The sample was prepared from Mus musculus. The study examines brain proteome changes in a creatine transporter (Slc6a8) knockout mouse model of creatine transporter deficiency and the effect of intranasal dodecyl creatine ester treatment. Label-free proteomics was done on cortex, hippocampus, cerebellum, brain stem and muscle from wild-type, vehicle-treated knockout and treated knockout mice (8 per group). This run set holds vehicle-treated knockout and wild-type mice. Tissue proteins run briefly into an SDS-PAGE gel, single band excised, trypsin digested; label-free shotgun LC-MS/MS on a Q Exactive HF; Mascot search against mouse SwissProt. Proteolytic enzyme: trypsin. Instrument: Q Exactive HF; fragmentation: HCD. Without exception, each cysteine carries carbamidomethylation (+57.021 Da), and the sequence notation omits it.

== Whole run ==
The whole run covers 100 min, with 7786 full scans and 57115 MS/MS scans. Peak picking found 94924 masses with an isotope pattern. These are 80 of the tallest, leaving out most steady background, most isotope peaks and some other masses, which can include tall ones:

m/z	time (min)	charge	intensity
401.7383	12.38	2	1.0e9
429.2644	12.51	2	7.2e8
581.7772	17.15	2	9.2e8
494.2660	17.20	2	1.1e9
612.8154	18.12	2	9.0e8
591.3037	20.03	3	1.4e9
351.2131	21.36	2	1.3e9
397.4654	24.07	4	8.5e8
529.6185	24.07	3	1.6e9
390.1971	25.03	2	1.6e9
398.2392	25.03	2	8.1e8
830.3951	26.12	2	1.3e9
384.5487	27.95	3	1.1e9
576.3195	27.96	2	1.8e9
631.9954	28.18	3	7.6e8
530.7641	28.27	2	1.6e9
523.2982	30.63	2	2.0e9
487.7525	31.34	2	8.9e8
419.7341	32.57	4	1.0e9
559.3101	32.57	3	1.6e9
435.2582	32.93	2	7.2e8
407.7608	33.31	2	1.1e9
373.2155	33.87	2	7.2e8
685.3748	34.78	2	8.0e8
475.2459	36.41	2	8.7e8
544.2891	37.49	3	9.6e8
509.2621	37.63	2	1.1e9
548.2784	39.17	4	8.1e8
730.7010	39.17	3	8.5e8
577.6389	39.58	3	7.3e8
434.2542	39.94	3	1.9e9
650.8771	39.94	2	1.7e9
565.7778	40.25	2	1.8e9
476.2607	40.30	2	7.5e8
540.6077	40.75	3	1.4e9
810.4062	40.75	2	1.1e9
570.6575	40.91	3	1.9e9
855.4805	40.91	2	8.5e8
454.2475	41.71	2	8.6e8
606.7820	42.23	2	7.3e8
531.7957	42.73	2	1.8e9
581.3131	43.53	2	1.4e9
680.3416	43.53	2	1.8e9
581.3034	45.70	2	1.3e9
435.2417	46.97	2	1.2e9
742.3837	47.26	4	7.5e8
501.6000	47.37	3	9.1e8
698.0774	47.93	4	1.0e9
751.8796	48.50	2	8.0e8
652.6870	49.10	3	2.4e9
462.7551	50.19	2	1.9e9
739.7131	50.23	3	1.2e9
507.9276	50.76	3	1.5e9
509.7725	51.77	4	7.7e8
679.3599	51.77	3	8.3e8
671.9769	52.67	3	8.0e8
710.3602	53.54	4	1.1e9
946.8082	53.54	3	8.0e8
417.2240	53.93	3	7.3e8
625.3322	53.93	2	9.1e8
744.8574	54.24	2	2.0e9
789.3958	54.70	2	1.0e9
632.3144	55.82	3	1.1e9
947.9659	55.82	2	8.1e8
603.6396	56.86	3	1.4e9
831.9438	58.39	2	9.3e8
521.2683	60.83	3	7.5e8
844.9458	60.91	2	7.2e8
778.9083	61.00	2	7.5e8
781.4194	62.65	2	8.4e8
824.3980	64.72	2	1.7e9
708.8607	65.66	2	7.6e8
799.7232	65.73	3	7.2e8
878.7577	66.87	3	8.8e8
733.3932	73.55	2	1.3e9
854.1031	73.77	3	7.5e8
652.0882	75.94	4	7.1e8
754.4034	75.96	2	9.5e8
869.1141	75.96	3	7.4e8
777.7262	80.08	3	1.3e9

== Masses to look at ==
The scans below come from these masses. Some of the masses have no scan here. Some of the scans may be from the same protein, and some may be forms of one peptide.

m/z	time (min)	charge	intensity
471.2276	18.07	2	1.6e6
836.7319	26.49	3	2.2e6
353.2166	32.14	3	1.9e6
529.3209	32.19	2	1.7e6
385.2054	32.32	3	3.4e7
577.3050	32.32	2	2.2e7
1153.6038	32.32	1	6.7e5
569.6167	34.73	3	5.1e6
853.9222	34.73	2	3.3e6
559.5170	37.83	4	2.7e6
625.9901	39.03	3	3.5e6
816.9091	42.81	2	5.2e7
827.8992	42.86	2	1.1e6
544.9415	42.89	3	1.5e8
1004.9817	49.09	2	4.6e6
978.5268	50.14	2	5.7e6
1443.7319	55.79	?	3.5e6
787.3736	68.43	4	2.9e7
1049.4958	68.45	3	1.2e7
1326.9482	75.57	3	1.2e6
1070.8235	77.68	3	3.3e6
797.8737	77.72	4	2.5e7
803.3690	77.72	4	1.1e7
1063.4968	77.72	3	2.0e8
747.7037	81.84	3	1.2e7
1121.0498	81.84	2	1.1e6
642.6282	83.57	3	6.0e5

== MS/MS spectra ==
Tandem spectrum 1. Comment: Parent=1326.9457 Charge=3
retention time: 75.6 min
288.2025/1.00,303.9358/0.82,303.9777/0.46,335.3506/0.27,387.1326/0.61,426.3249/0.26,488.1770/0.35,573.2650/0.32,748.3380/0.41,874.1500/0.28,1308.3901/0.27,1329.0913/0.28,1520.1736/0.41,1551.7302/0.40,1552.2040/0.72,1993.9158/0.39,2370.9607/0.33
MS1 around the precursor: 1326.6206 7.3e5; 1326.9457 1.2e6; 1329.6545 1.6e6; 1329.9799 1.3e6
Possible identities:
  CPETLFQPSFIGMESAGIHETTYNSIM[Oxidation]KCDIDIR as its M+2 isotope (very low)
  CPETLFQPSFIGM[Oxidation]ESAGIHETTYNSIMKCDIDIR as its M+2 isotope (very low)
Annotated peaks (top candidate): 288.2025 y2, 1329.0913 y23++, 387.1326 b3, 488.1770 b4, 748.3380 b6, 1993.9158 y16-H2O

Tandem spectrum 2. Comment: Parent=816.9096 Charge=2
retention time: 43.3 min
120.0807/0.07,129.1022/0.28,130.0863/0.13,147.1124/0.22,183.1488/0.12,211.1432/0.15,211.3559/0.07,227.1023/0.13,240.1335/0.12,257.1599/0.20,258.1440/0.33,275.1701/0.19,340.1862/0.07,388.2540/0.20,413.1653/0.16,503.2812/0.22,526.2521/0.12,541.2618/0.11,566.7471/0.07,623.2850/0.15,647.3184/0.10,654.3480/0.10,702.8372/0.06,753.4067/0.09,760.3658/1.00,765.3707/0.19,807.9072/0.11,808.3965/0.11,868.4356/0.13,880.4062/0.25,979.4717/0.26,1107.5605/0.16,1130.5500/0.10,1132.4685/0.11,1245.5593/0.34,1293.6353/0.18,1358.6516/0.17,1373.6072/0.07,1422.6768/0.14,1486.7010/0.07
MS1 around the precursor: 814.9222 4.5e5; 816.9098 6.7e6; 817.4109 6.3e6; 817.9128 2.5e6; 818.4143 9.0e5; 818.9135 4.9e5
Possible identities:
  IPEGEKVDFDDIQK (very high)
Annotated peaks: 147.1124 y1, 275.1701 y2, 388.2540 y3, 503.2812 y4, 765.3707 y6, 880.4062 y7, 979.4717 y8, 1107.5605 y9, 1293.6353 y11, 647.3184 y11++, 1422.6768 y12, 760.3658 y13++, 211.1432 b2, 340.1862 b3, 526.2521 b5, 654.3480 b6, 753.4067 b7, 868.4356 b8, 1130.5500 b10, 1245.5593 b11, 623.2850 b11++, 1358.6516 b12, 1486.7010 b13, 129.1022 y1-H2O, 130.0863 y1-NH3, 257.1599 y2-H2O, 258.1440 y2-NH3, 702.8372 y12-H2O++, 183.1488 a2, 807.9072 precursor-H2O++, 808.3965 precursor-NH3++, 227.1023 PE internal, 413.1653 PEGE internal, 541.2618 PEGEK internal, 120.0807 F immonium

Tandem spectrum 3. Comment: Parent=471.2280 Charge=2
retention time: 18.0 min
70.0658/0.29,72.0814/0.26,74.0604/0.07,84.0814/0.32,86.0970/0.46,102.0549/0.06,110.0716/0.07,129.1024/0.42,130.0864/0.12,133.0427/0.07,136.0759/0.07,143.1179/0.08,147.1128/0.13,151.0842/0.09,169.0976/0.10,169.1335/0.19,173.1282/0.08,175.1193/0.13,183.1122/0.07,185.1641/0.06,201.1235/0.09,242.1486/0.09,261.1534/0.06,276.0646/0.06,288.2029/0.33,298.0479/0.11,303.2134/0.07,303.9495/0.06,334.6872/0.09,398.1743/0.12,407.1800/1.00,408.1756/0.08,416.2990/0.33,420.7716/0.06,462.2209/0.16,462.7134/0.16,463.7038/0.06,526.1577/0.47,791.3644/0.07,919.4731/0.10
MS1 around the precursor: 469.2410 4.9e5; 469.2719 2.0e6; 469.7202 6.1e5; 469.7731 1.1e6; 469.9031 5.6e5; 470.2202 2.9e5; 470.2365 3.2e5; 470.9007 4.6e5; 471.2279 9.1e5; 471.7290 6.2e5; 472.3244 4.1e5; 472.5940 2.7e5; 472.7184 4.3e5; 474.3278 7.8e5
Possible identities:
  CDIDIRK with a sodium ion in place of a proton (+21.982 Da) (unlocalised) (high)
Annotated peaks: 147.1128 y1, 303.2134 y2, 416.2990 y3, 298.0479 b2, 526.1577 b4, 398.1743 b6++, 129.1024 y1-H2O, 130.0864 y1-NH3, 133.0427 a1, 462.2209 precursor-H2O++, 462.7134 precursor-NH3++, 84.0814 K-NH3 immonium, 86.0970 L/I immonium

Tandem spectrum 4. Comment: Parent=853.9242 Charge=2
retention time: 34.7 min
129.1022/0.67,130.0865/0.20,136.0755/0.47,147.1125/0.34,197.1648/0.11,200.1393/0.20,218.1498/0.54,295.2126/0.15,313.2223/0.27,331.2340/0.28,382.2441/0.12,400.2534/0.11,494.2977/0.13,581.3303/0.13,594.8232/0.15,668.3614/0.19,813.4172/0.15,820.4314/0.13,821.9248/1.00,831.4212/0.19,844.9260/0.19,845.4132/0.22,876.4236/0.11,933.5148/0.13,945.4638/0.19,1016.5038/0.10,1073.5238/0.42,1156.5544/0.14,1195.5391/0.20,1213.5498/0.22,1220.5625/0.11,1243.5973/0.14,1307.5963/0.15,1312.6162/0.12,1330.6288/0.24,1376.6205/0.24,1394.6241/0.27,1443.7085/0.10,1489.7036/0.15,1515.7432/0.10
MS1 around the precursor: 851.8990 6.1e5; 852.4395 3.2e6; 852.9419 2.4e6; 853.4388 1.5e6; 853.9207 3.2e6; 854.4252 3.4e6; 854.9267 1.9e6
Possible identities:
  KALSSM[Oxidation]GANYSSYLAK (very high)
Annotated peaks: 147.1125 y1, 218.1498 y2, 331.2340 y3, 494.2977 y4, 581.3303 y5, 668.3614 y6, 831.4212 y7, 945.4638 y8, 1016.5038 y9, 1073.5238 y10, 1220.5625 y11, 1307.5963 y12, 1394.6241 y13, 200.1393 b2, 313.2223 b3, 400.2534 b4, 876.4236 b9, 1213.5498 b12, 1376.6205 b13, 1489.7036 b14, 129.1022 y1-H2O, 130.0865 y1-NH3, 813.4172 y7-H2O, 1243.5973 y12-CH4SO, 1330.6288 y13-CH4SO, 1443.7085 y14-CH4SO, 295.2126 b3-H2O, 382.2441 b4-H2O, 1195.5391 b12-H2O, 1312.6162 b13-CH4SO, 821.9248 precursor-CH4SO++, 844.9260 precursor-H2O++, 845.4132 precursor-NH3++, 136.0755 Y immonium

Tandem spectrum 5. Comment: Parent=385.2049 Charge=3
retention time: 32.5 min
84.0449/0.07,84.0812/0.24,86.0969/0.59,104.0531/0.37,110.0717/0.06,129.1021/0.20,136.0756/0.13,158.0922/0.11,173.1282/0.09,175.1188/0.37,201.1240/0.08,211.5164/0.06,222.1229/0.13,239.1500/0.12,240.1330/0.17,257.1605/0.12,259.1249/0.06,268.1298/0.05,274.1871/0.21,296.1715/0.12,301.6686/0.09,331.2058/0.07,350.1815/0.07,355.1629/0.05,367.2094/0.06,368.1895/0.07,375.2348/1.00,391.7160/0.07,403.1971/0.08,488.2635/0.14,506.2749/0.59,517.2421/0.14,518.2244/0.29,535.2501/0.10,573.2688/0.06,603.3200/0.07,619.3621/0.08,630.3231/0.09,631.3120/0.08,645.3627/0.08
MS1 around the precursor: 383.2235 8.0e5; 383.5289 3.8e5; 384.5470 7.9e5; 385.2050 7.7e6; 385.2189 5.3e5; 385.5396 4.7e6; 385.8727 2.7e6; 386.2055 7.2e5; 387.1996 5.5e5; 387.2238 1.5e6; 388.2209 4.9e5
Possible identities:
  QKYDIMTVR (very high)
Annotated peaks: 175.1188 y1, 274.1871 y2, 375.2348 y3, 506.2749 y4, 619.3621 y5, 257.1605 b2, 535.2501 b4, 268.1298 b4++, 158.0922 y1-NH3, 488.2635 y4-H2O, 301.6686 y5-NH3++, 239.1500 b2-H2O, 240.1330 b2-NH3, 403.1971 b3-NH3, 517.2421 b4-H2O, 518.2244 b4-NH3, 259.1249 b4-H2O++, 630.3231 b5-H2O, 631.3120 b5-NH3, 173.1282 TV-CO internal, 201.1240 TV internal, 84.0449 Q-NH3 immonium, 84.0812 K-NH3 immonium, 86.0969 L/I immonium, 104.0531 M immonium, 136.0756 Y immonium

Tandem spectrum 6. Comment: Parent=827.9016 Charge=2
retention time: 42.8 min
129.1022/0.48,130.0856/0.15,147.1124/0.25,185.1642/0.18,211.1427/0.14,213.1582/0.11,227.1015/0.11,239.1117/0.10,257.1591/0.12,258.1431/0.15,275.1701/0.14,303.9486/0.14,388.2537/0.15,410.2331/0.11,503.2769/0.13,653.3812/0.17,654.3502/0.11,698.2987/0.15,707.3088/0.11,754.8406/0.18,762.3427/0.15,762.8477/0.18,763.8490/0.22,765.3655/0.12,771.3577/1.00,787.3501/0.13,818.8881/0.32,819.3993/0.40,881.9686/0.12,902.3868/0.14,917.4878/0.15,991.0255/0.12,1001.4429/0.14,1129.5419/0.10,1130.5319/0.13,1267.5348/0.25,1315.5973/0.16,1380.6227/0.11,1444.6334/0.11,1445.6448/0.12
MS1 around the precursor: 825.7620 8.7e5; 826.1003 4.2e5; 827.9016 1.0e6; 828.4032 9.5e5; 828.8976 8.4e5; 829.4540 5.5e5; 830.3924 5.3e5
Relative to scan 2, the neutral mass is about 21.98 Da heavier. Recurring here: scan 2's b2, b6, b10, y1, y2 and y3. Shifted by that mass: scan 2's b11 to 1267.5348, b12 to 1380.6227, y6 to 787.3501, y7 to 902.3868, y8 to 1001.4429.
Possible identities:
  IPEGEKVDFDDIQK with a sodium ion in place of a proton (+21.982 Da) (unlocalised) (high)
Annotated peaks: 147.1124 y1, 275.1701 y2, 388.2537 y3, 787.3501 y6, 902.3868 y7, 1001.4429 y8, 1129.5419 y9, 1315.5973 y11, 1444.6334 y12, 771.3577 y13++, 211.1427 b2, 654.3502 b6, 1130.5319 b10, 1267.5348 b11, 1380.6227 b12, 754.8406 b13++, 129.1022 y1-H2O, 130.0856 y1-NH3, 257.1591 y2-H2O, 258.1431 y2-NH3, 762.3427 y13-H2O++, 762.8477 y13-NH3++, 818.8881 precursor-H2O++, 819.3993 precursor-NH3++, 227.1015 PE internal, 1445.6448 y12 M+1

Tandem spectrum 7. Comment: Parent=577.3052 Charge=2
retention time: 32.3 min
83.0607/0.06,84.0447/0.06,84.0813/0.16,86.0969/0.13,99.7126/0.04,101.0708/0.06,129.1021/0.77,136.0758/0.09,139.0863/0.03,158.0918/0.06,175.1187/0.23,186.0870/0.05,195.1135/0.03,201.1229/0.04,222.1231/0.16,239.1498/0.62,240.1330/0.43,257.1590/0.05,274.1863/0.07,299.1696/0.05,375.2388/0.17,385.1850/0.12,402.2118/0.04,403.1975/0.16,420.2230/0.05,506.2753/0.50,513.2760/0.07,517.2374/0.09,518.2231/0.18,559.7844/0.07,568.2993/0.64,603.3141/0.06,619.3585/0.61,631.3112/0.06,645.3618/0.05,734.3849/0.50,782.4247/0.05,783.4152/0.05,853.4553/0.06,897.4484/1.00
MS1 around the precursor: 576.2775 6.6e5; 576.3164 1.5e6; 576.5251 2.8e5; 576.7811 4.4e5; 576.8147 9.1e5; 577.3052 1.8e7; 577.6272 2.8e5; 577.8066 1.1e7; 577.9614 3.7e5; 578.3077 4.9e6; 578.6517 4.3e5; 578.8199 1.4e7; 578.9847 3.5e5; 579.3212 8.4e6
Same neutral mass as scan 5, at another charge and at about the same time. Recurring here: that scan's b2, y1, y2, y3, y4 and y5.
Possible identities:
  QKYDIMTVR (very high)
Annotated peaks: 175.1187 y1, 274.1863 y2, 375.2388 y3, 506.2753 y4, 619.3585 y5, 734.3849 y6, 897.4484 y7, 513.2760 y8++, 257.1590 b2, 420.2230 b3, 158.0918 y1-NH3, 239.1498 b2-H2O, 240.1330 b2-NH3, 402.2118 b3-H2O, 403.1975 b3-NH3, 517.2374 b4-H2O, 518.2231 b4-NH3, 631.3112 b5-NH3, 101.0708 a1, 568.2993 precursor-H2O++, 201.1229 TV internal, 84.0447 Q-NH3 immonium, 84.0813 K-NH3 immonium, 86.0969 L/I immonium, 136.0758 Y immonium

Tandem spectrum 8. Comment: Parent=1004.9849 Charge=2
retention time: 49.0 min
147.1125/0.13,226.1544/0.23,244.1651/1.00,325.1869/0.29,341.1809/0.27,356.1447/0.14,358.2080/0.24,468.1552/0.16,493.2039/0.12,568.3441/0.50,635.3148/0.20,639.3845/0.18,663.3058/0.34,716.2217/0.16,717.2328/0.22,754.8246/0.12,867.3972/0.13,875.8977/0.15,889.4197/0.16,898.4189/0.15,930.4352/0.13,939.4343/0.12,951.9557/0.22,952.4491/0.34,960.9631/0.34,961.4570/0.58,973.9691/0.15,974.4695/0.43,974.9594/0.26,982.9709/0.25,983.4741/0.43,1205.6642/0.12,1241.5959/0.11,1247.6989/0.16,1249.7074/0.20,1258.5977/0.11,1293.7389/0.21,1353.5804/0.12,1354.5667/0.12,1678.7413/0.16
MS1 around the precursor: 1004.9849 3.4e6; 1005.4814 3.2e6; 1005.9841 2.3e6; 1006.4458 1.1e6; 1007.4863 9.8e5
Possible identities:
  VAPEEHPTLLTEAPLNPK and an iron(III) ion in place of three protons (+52.911 Da), position not fixed by the fragments (low)
Annotated peaks: 147.1125 y1, 244.1651 y2, 358.2080 y3, 568.3441 y5, 639.3845 y6, 1293.7389 y12, 716.2217 b6, 226.1544 y2-H2O, 341.1809 y3-NH3, 325.1869 PLN internal

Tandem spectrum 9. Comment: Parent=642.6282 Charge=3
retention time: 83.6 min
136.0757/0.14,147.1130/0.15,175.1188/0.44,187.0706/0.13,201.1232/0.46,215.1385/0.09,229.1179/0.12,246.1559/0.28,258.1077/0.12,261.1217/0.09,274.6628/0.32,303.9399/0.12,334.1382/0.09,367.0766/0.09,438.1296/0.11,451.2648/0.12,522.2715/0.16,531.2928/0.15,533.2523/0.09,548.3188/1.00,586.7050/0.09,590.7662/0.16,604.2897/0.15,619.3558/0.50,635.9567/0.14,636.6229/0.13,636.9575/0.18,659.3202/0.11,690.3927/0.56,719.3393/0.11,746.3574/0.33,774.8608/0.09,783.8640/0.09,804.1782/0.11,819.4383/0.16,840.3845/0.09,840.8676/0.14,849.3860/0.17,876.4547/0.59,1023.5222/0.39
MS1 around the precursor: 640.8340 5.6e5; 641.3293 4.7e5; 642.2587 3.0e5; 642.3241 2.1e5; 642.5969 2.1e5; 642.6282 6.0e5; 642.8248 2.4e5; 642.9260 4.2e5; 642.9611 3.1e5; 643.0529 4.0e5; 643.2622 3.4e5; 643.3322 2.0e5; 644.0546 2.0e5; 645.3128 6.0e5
Possible identities:
  DLMELQALIDSHFEAR and a calcium ion in place of two protons (+37.947 Da), position not fixed by the fragments (high)
Annotated peaks: 175.1188 y1, 246.1559 y2, 522.2715 y4, 659.3202 y5, 746.3574 y6, 719.3393 y12++, 783.8640 y13++, 849.3860 y14++, 604.2897 y15+++, 229.1179 b2, 840.8676 b14++, 774.8608 y13-H2O++, 840.3845 y14-H2O++, 201.1232 a2, 636.6229 precursor-H2O+++, 636.9575 precursor-NH3+++

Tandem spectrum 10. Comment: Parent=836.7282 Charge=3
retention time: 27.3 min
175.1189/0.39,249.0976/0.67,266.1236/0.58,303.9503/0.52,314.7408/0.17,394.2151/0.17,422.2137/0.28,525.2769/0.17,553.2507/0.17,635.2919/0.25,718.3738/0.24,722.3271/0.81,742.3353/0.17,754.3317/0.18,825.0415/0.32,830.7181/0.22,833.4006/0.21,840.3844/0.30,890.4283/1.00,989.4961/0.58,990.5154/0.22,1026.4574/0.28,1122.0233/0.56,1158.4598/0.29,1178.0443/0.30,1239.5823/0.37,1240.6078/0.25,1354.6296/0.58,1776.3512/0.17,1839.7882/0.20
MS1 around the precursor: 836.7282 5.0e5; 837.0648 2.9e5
Possible identities:
  HQGVMVGMGQ[Deamidated]KDSYVGDEAQSKR (high)
Annotated peaks: 175.1189 y1, 718.3738 y6, 833.4006 y7, 890.4283 y8, 989.4961 y9, 1239.5823 y11, 1354.6296 y12, 1122.0233 y21++, 266.1236 b2, 422.2137 b4, 553.2507 b5, 840.3844 b8, 1026.4574 b10, 635.2919 b12++, 1839.7882 y17-NH3, 249.0976 b2-NH3, 394.2151 a4, 830.7181 precursor-H2O+++

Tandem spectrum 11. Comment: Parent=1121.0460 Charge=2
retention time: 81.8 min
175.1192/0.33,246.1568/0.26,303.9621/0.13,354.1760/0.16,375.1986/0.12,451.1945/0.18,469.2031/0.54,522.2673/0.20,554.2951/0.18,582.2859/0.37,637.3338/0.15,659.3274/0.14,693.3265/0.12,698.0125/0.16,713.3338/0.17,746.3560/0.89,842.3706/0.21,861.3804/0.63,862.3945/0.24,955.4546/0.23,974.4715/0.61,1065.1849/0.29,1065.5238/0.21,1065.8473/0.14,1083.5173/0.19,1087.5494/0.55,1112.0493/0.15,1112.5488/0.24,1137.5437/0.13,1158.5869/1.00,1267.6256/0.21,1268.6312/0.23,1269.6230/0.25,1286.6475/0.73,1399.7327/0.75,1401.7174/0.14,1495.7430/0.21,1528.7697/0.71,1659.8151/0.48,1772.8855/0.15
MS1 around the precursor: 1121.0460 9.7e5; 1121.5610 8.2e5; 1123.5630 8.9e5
Compared with scan 9, this peptide measures about 315.21 Da heavier. Recurring here: scan 9's y1, y2, y4, y5 and y6.
Possible identities:
  [Gln->pyro-Glu]-QNKDLMELQALIDSHFEAR (high)
Annotated peaks: 175.1192 y1, 246.1568 y2, 375.1986 y3, 522.2673 y4, 659.3274 y5, 746.3560 y6, 861.3804 y7, 974.4715 y8, 1087.5494 y9, 1158.5869 y10, 1286.6475 y11, 1399.7327 y12, 1528.7697 y13, 1659.8151 y14, 1772.8855 y15, 1065.5238 y18++, 354.1760 b3, 469.2031 b4, 582.2859 b5, 713.3338 b6, 842.3706 b7, 955.4546 b8, 1083.5173 b9, 1267.6256 b11, 1495.7430 b13, 1268.6312 y11-H2O, 1269.6230 y11-NH3, 451.1945 b4-H2O, 554.2951 a5, 1112.0493 precursor-H2O++, 1112.5488 precursor-NH3++

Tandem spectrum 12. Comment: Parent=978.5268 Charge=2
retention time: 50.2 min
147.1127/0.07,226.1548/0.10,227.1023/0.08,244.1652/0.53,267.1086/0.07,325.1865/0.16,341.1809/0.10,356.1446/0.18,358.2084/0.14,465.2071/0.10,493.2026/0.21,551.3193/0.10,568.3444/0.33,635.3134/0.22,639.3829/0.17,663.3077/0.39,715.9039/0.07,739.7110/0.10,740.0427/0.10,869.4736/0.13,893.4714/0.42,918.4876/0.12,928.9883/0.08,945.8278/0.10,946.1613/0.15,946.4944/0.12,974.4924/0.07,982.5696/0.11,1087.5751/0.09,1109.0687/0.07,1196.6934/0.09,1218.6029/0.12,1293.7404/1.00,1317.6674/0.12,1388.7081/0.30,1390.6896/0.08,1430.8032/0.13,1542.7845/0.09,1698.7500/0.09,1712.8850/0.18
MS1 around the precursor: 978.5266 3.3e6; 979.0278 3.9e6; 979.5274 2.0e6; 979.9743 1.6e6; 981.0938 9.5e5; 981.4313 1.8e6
Possible identities:
  VAPEEHPTLLTEAPLNPK (very high)
Annotated peaks: 147.1127 y1, 244.1652 y2, 358.2084 y3, 568.3444 y5, 639.3829 y6, 869.4736 y8, 1196.6934 y11, 1293.7404 y12, 1430.8032 y13, 715.9039 y13++, 893.4714 y16++, 928.9883 y17++, 663.3077 b6, 974.4924 b9, 1087.5751 b10, 1317.6674 b12, 1388.7081 b13, 1712.8850 b16, 226.1548 y2-H2O, 341.1809 y3-NH3, 551.3193 y5-NH3, 635.3134 a6, 946.4944 a9, 227.1023 PE internal, 267.1086 EH internal, 325.1865 PLN internal, 356.1446 PEE internal, 465.2071 EHPT internal, 493.2026 PEEH internal

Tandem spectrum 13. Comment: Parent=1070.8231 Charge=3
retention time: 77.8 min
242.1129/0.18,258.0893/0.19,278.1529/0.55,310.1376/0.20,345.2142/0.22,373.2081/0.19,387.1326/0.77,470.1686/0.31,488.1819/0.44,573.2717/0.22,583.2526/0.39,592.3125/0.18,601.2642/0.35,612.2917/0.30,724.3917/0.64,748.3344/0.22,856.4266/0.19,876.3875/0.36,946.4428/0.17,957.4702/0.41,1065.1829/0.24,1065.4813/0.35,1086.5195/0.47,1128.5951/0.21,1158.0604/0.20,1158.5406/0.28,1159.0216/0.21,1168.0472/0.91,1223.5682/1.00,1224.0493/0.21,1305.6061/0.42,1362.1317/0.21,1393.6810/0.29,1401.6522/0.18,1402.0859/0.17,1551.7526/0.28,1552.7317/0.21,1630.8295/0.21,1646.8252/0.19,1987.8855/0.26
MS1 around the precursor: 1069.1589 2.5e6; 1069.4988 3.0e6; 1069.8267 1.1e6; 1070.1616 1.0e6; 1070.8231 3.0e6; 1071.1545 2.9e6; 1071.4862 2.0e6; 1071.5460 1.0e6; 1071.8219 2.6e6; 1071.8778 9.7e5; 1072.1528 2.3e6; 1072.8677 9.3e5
Possible identities:
  CPETLFQPSFIGMESAGIHETTYNSIMK and a sodium ion in place of a proton (+21.982 Da), position not fixed by the fragments (high)
Annotated peaks: 278.1529 y2, 592.3125 y5, 856.4266 y7, 957.4702 y8, 1086.5195 y9, 1223.5682 y10, 612.2917 y10++, 1393.6810 y12, 1551.7526 y14, 1168.0472 y21++, 1305.6061 y23++, 1362.1317 y24++, 258.0893 b2, 387.1326 b3, 488.1819 b4, 601.2642 b5, 748.3344 b6, 876.3875 b7, 1987.8855 b18, 1159.0216 y21-H2O++, 470.1686 b4-H2O, 583.2526 b5-H2O, 1402.0859 b25-NH3++, 573.2717 a5

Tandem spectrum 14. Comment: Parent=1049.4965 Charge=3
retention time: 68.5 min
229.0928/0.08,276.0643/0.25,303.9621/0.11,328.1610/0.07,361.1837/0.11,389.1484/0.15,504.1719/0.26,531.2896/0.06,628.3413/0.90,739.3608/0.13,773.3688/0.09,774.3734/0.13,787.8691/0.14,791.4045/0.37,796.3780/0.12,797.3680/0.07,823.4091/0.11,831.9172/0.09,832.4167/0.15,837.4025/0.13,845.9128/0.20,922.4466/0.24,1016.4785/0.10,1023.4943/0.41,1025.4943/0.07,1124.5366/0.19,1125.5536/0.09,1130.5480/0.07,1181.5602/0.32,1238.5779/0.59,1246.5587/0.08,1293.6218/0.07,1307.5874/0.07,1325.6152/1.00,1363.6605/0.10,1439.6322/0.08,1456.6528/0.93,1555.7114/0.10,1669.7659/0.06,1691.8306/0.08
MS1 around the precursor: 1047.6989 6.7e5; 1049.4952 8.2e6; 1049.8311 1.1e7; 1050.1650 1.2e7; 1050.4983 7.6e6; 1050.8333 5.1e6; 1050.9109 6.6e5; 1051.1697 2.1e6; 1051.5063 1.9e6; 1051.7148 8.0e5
Possible identities:
  CDIDIRKDLYANNVMSGGTTMYPGIADR (very high)
Annotated peaks: 361.1837 y3, 531.2896 y5, 628.3413 y6, 791.4045 y7, 922.4466 y8, 1023.4943 y9, 1124.5366 y10, 1181.5602 y11, 1238.5779 y12, 1325.6152 y13, 1456.6528 y14, 1555.7114 y15, 1669.7659 y16, 276.0643 b2, 389.1484 b3, 504.1719 b4, 773.3688 b6, 1016.4785 b8, 1363.6605 b11, 739.3608 b12++, 796.3780 b13++, 845.9128 b14++, 774.3734 y7-NH3, 1307.5874 y13-H2O, 1439.6322 y14-NH3, 787.8691 b13-NH3++, 837.4025 b14-NH3++, 229.0928 NN internal, 328.1610 NNV internal

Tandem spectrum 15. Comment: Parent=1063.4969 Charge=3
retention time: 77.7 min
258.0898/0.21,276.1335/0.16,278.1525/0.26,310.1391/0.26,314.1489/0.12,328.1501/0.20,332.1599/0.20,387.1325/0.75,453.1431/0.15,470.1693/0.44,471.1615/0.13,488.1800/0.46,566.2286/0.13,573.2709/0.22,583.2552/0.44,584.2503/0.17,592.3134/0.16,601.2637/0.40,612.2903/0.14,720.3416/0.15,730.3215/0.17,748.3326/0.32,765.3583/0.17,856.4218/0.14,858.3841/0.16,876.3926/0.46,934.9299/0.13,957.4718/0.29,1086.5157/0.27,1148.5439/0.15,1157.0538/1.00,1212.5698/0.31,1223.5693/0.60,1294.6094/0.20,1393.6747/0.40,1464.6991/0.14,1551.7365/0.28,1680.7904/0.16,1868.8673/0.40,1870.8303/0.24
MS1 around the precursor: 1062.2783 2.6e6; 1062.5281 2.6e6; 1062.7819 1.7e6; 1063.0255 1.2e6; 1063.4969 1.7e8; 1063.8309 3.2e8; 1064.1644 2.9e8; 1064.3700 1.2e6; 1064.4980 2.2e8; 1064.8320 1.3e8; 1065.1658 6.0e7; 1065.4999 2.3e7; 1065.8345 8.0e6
Compared with scan 13, this peptide measures about 21.98 Da lighter. The peaks in common include that scan's y5, y7, y8, y9, y10, y10++, y12 and y14. Shifted by that mass, divided by the ion's charge: that scan's y21++ to 1157.0538, y23++ to 1294.6094.
Possible identities:
  CPETLFQPSFIGMESAGIHETTYNSIMK (very high)
Annotated peaks: 278.1525 y2, 592.3134 y5, 856.4218 y7, 957.4718 y8, 1086.5157 y9, 1223.5693 y10, 612.2903 y10++, 1393.6747 y12, 1464.6991 y13, 1551.7365 y14, 1680.7904 y15, 1868.8673 y17, 934.9299 y17++, 1157.0538 y21++, 1294.6094 y23++, 258.0898 b2, 387.1325 b3, 488.1800 b4, 601.2637 b5, 748.3326 b6, 876.3926 b7, 1148.5439 y21-NH3++, 1212.5698 y22-NH3++, 470.1693 b4-H2O, 583.2552 b5-H2O, 730.3215 b6-H2O, 858.3841 b7-H2O, 573.2709 a5, 720.3416 a6, 276.1335 FQ internal, 310.1391 PET-H2O internal, 314.1489 PSF-H2O internal, 328.1501 PET internal, 332.1599 PSF internal

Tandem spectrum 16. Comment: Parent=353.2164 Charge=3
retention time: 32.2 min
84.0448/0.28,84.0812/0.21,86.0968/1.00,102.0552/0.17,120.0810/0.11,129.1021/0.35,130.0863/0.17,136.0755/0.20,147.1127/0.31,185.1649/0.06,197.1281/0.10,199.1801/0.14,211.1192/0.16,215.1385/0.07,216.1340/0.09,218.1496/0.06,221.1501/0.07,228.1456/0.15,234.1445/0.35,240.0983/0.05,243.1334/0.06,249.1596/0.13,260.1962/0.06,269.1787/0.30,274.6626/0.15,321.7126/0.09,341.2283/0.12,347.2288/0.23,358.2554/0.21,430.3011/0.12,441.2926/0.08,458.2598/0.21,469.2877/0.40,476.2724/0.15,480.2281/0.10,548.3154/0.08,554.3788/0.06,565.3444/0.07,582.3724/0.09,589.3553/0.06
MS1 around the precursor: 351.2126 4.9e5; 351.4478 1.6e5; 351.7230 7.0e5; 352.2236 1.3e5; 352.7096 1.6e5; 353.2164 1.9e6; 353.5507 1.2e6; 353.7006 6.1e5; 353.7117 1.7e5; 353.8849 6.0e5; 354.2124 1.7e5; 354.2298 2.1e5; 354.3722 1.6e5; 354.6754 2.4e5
Possible identities:
  ARLQLELSK (very high)
Annotated peaks: 147.1127 y1, 234.1445 y2, 347.2288 y3, 476.2724 y4, 589.3553 y5, 228.1456 b2, 341.2283 b3, 469.2877 b4, 582.3724 b5, 129.1021 y1-H2O, 130.0863 y1-NH3, 216.1340 y2-H2O, 458.2598 y4-H2O, 211.1192 b2-NH3, 565.3444 b5-NH3, 441.2926 a4, 554.3788 a5, 215.1385 LE-CO internal, 243.1334 LE internal, 84.0448 E-H2O immonium, 84.0812 K-NH3 immonium, 86.0968 L/I immonium, 102.0552 E immonium

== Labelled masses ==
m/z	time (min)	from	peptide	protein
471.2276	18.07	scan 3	CDIDIRK, carrying a sodium ion in place of a proton (+21.982 Da) at an undetermined site	Acta1 (or a close relative)
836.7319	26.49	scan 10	HQGVMVGMGQ[Deamidated]KDSYVGDEAQSKR	Acta1 (or a close relative)
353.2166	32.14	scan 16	ARLQLELSK	Lmna
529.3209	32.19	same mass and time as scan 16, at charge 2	ARLQLELSK	Lmna
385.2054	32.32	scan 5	QKYDIMTVR	a variant or close relative of Tnnt3
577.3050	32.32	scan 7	QKYDIMTVR	a variant or close relative of Tnnt3
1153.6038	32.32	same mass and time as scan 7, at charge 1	QKYDIMTVR	a variant or close relative of Tnnt3
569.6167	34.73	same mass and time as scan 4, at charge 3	KALSSM[Oxidation]GANYSSYLAK	Tnnt3
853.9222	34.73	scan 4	KALSSM[Oxidation]GANYSSYLAK	Tnnt3
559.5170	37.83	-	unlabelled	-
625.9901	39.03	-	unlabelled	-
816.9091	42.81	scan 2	IPEGEKVDFDDIQK	Tnnt3
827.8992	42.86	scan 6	IPEGEKVDFDDIQK with a sodium ion in place of a proton (+21.982 Da); the site is not settled	Tnnt3
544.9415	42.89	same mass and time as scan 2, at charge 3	IPEGEKVDFDDIQK	Tnnt3
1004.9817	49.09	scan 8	VAPEEHPTLLTEAPLNPK plus an iron(III) ion in place of three protons (+52.911 Da), site not determined (only a guess)	Acta1 (or a close relative), if the peptide is right
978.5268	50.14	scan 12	VAPEEHPTLLTEAPLNPK	Acta1 (or a close relative)
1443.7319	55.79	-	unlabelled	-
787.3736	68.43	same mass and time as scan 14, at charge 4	CDIDIRKDLYANNVMSGGTTMYPGIADR	Acta1
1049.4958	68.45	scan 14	CDIDIRKDLYANNVMSGGTTMYPGIADR	Acta1
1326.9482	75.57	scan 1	CPETLFQPSFIGMESAGIHETTYNSIM[Oxidation]KCDIDIR as its M+2 isotope (only a guess)	Acta1 (or a close relative), if the peptide is right
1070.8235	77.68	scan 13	CPETLFQPSFIGMESAGIHETTYNSIMK, carrying a sodium ion in place of a proton (+21.982 Da) at an undetermined site	Acta1 (or a close relative)
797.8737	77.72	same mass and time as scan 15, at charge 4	CPETLFQPSFIGMESAGIHETTYNSIMK	Acta1 (or a close relative)
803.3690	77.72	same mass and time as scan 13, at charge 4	CPETLFQPSFIGMESAGIHETTYNSIMK with a sodium ion in place of a proton (+21.982 Da) (unlocalised)	Acta1 (or a close relative)
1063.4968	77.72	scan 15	CPETLFQPSFIGMESAGIHETTYNSIMK	Acta1 (or a close relative)
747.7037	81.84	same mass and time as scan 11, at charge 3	[Gln->pyro-Glu]-QNKDLMELQALIDSHFEAR	Tnnt3
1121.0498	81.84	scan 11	[Gln->pyro-Glu]-QNKDLMELQALIDSHFEAR	Tnnt3
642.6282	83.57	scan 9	DLMELQALIDSHFEAR plus a calcium ion in place of two protons (+37.947 Da), site not determined	Tnnt3

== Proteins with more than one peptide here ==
- Scans 2, 4, 5, 6, 7, 9 and 11: 5 peptides of Troponin T, fast skeletal muscle (Tnnt3, Q9QZ47) or of its close relatives.
- Scans 3, 10, 12, 13, 14 and 15: 5 peptides of Actin, alpha skeletal muscle (Acta1, P68134). These scans cover residues 42-64, 98-115 and 259-314 of its 377 residues. 4 of the peptides could also come from a close relative. Scans 1 and 8 may belong here too.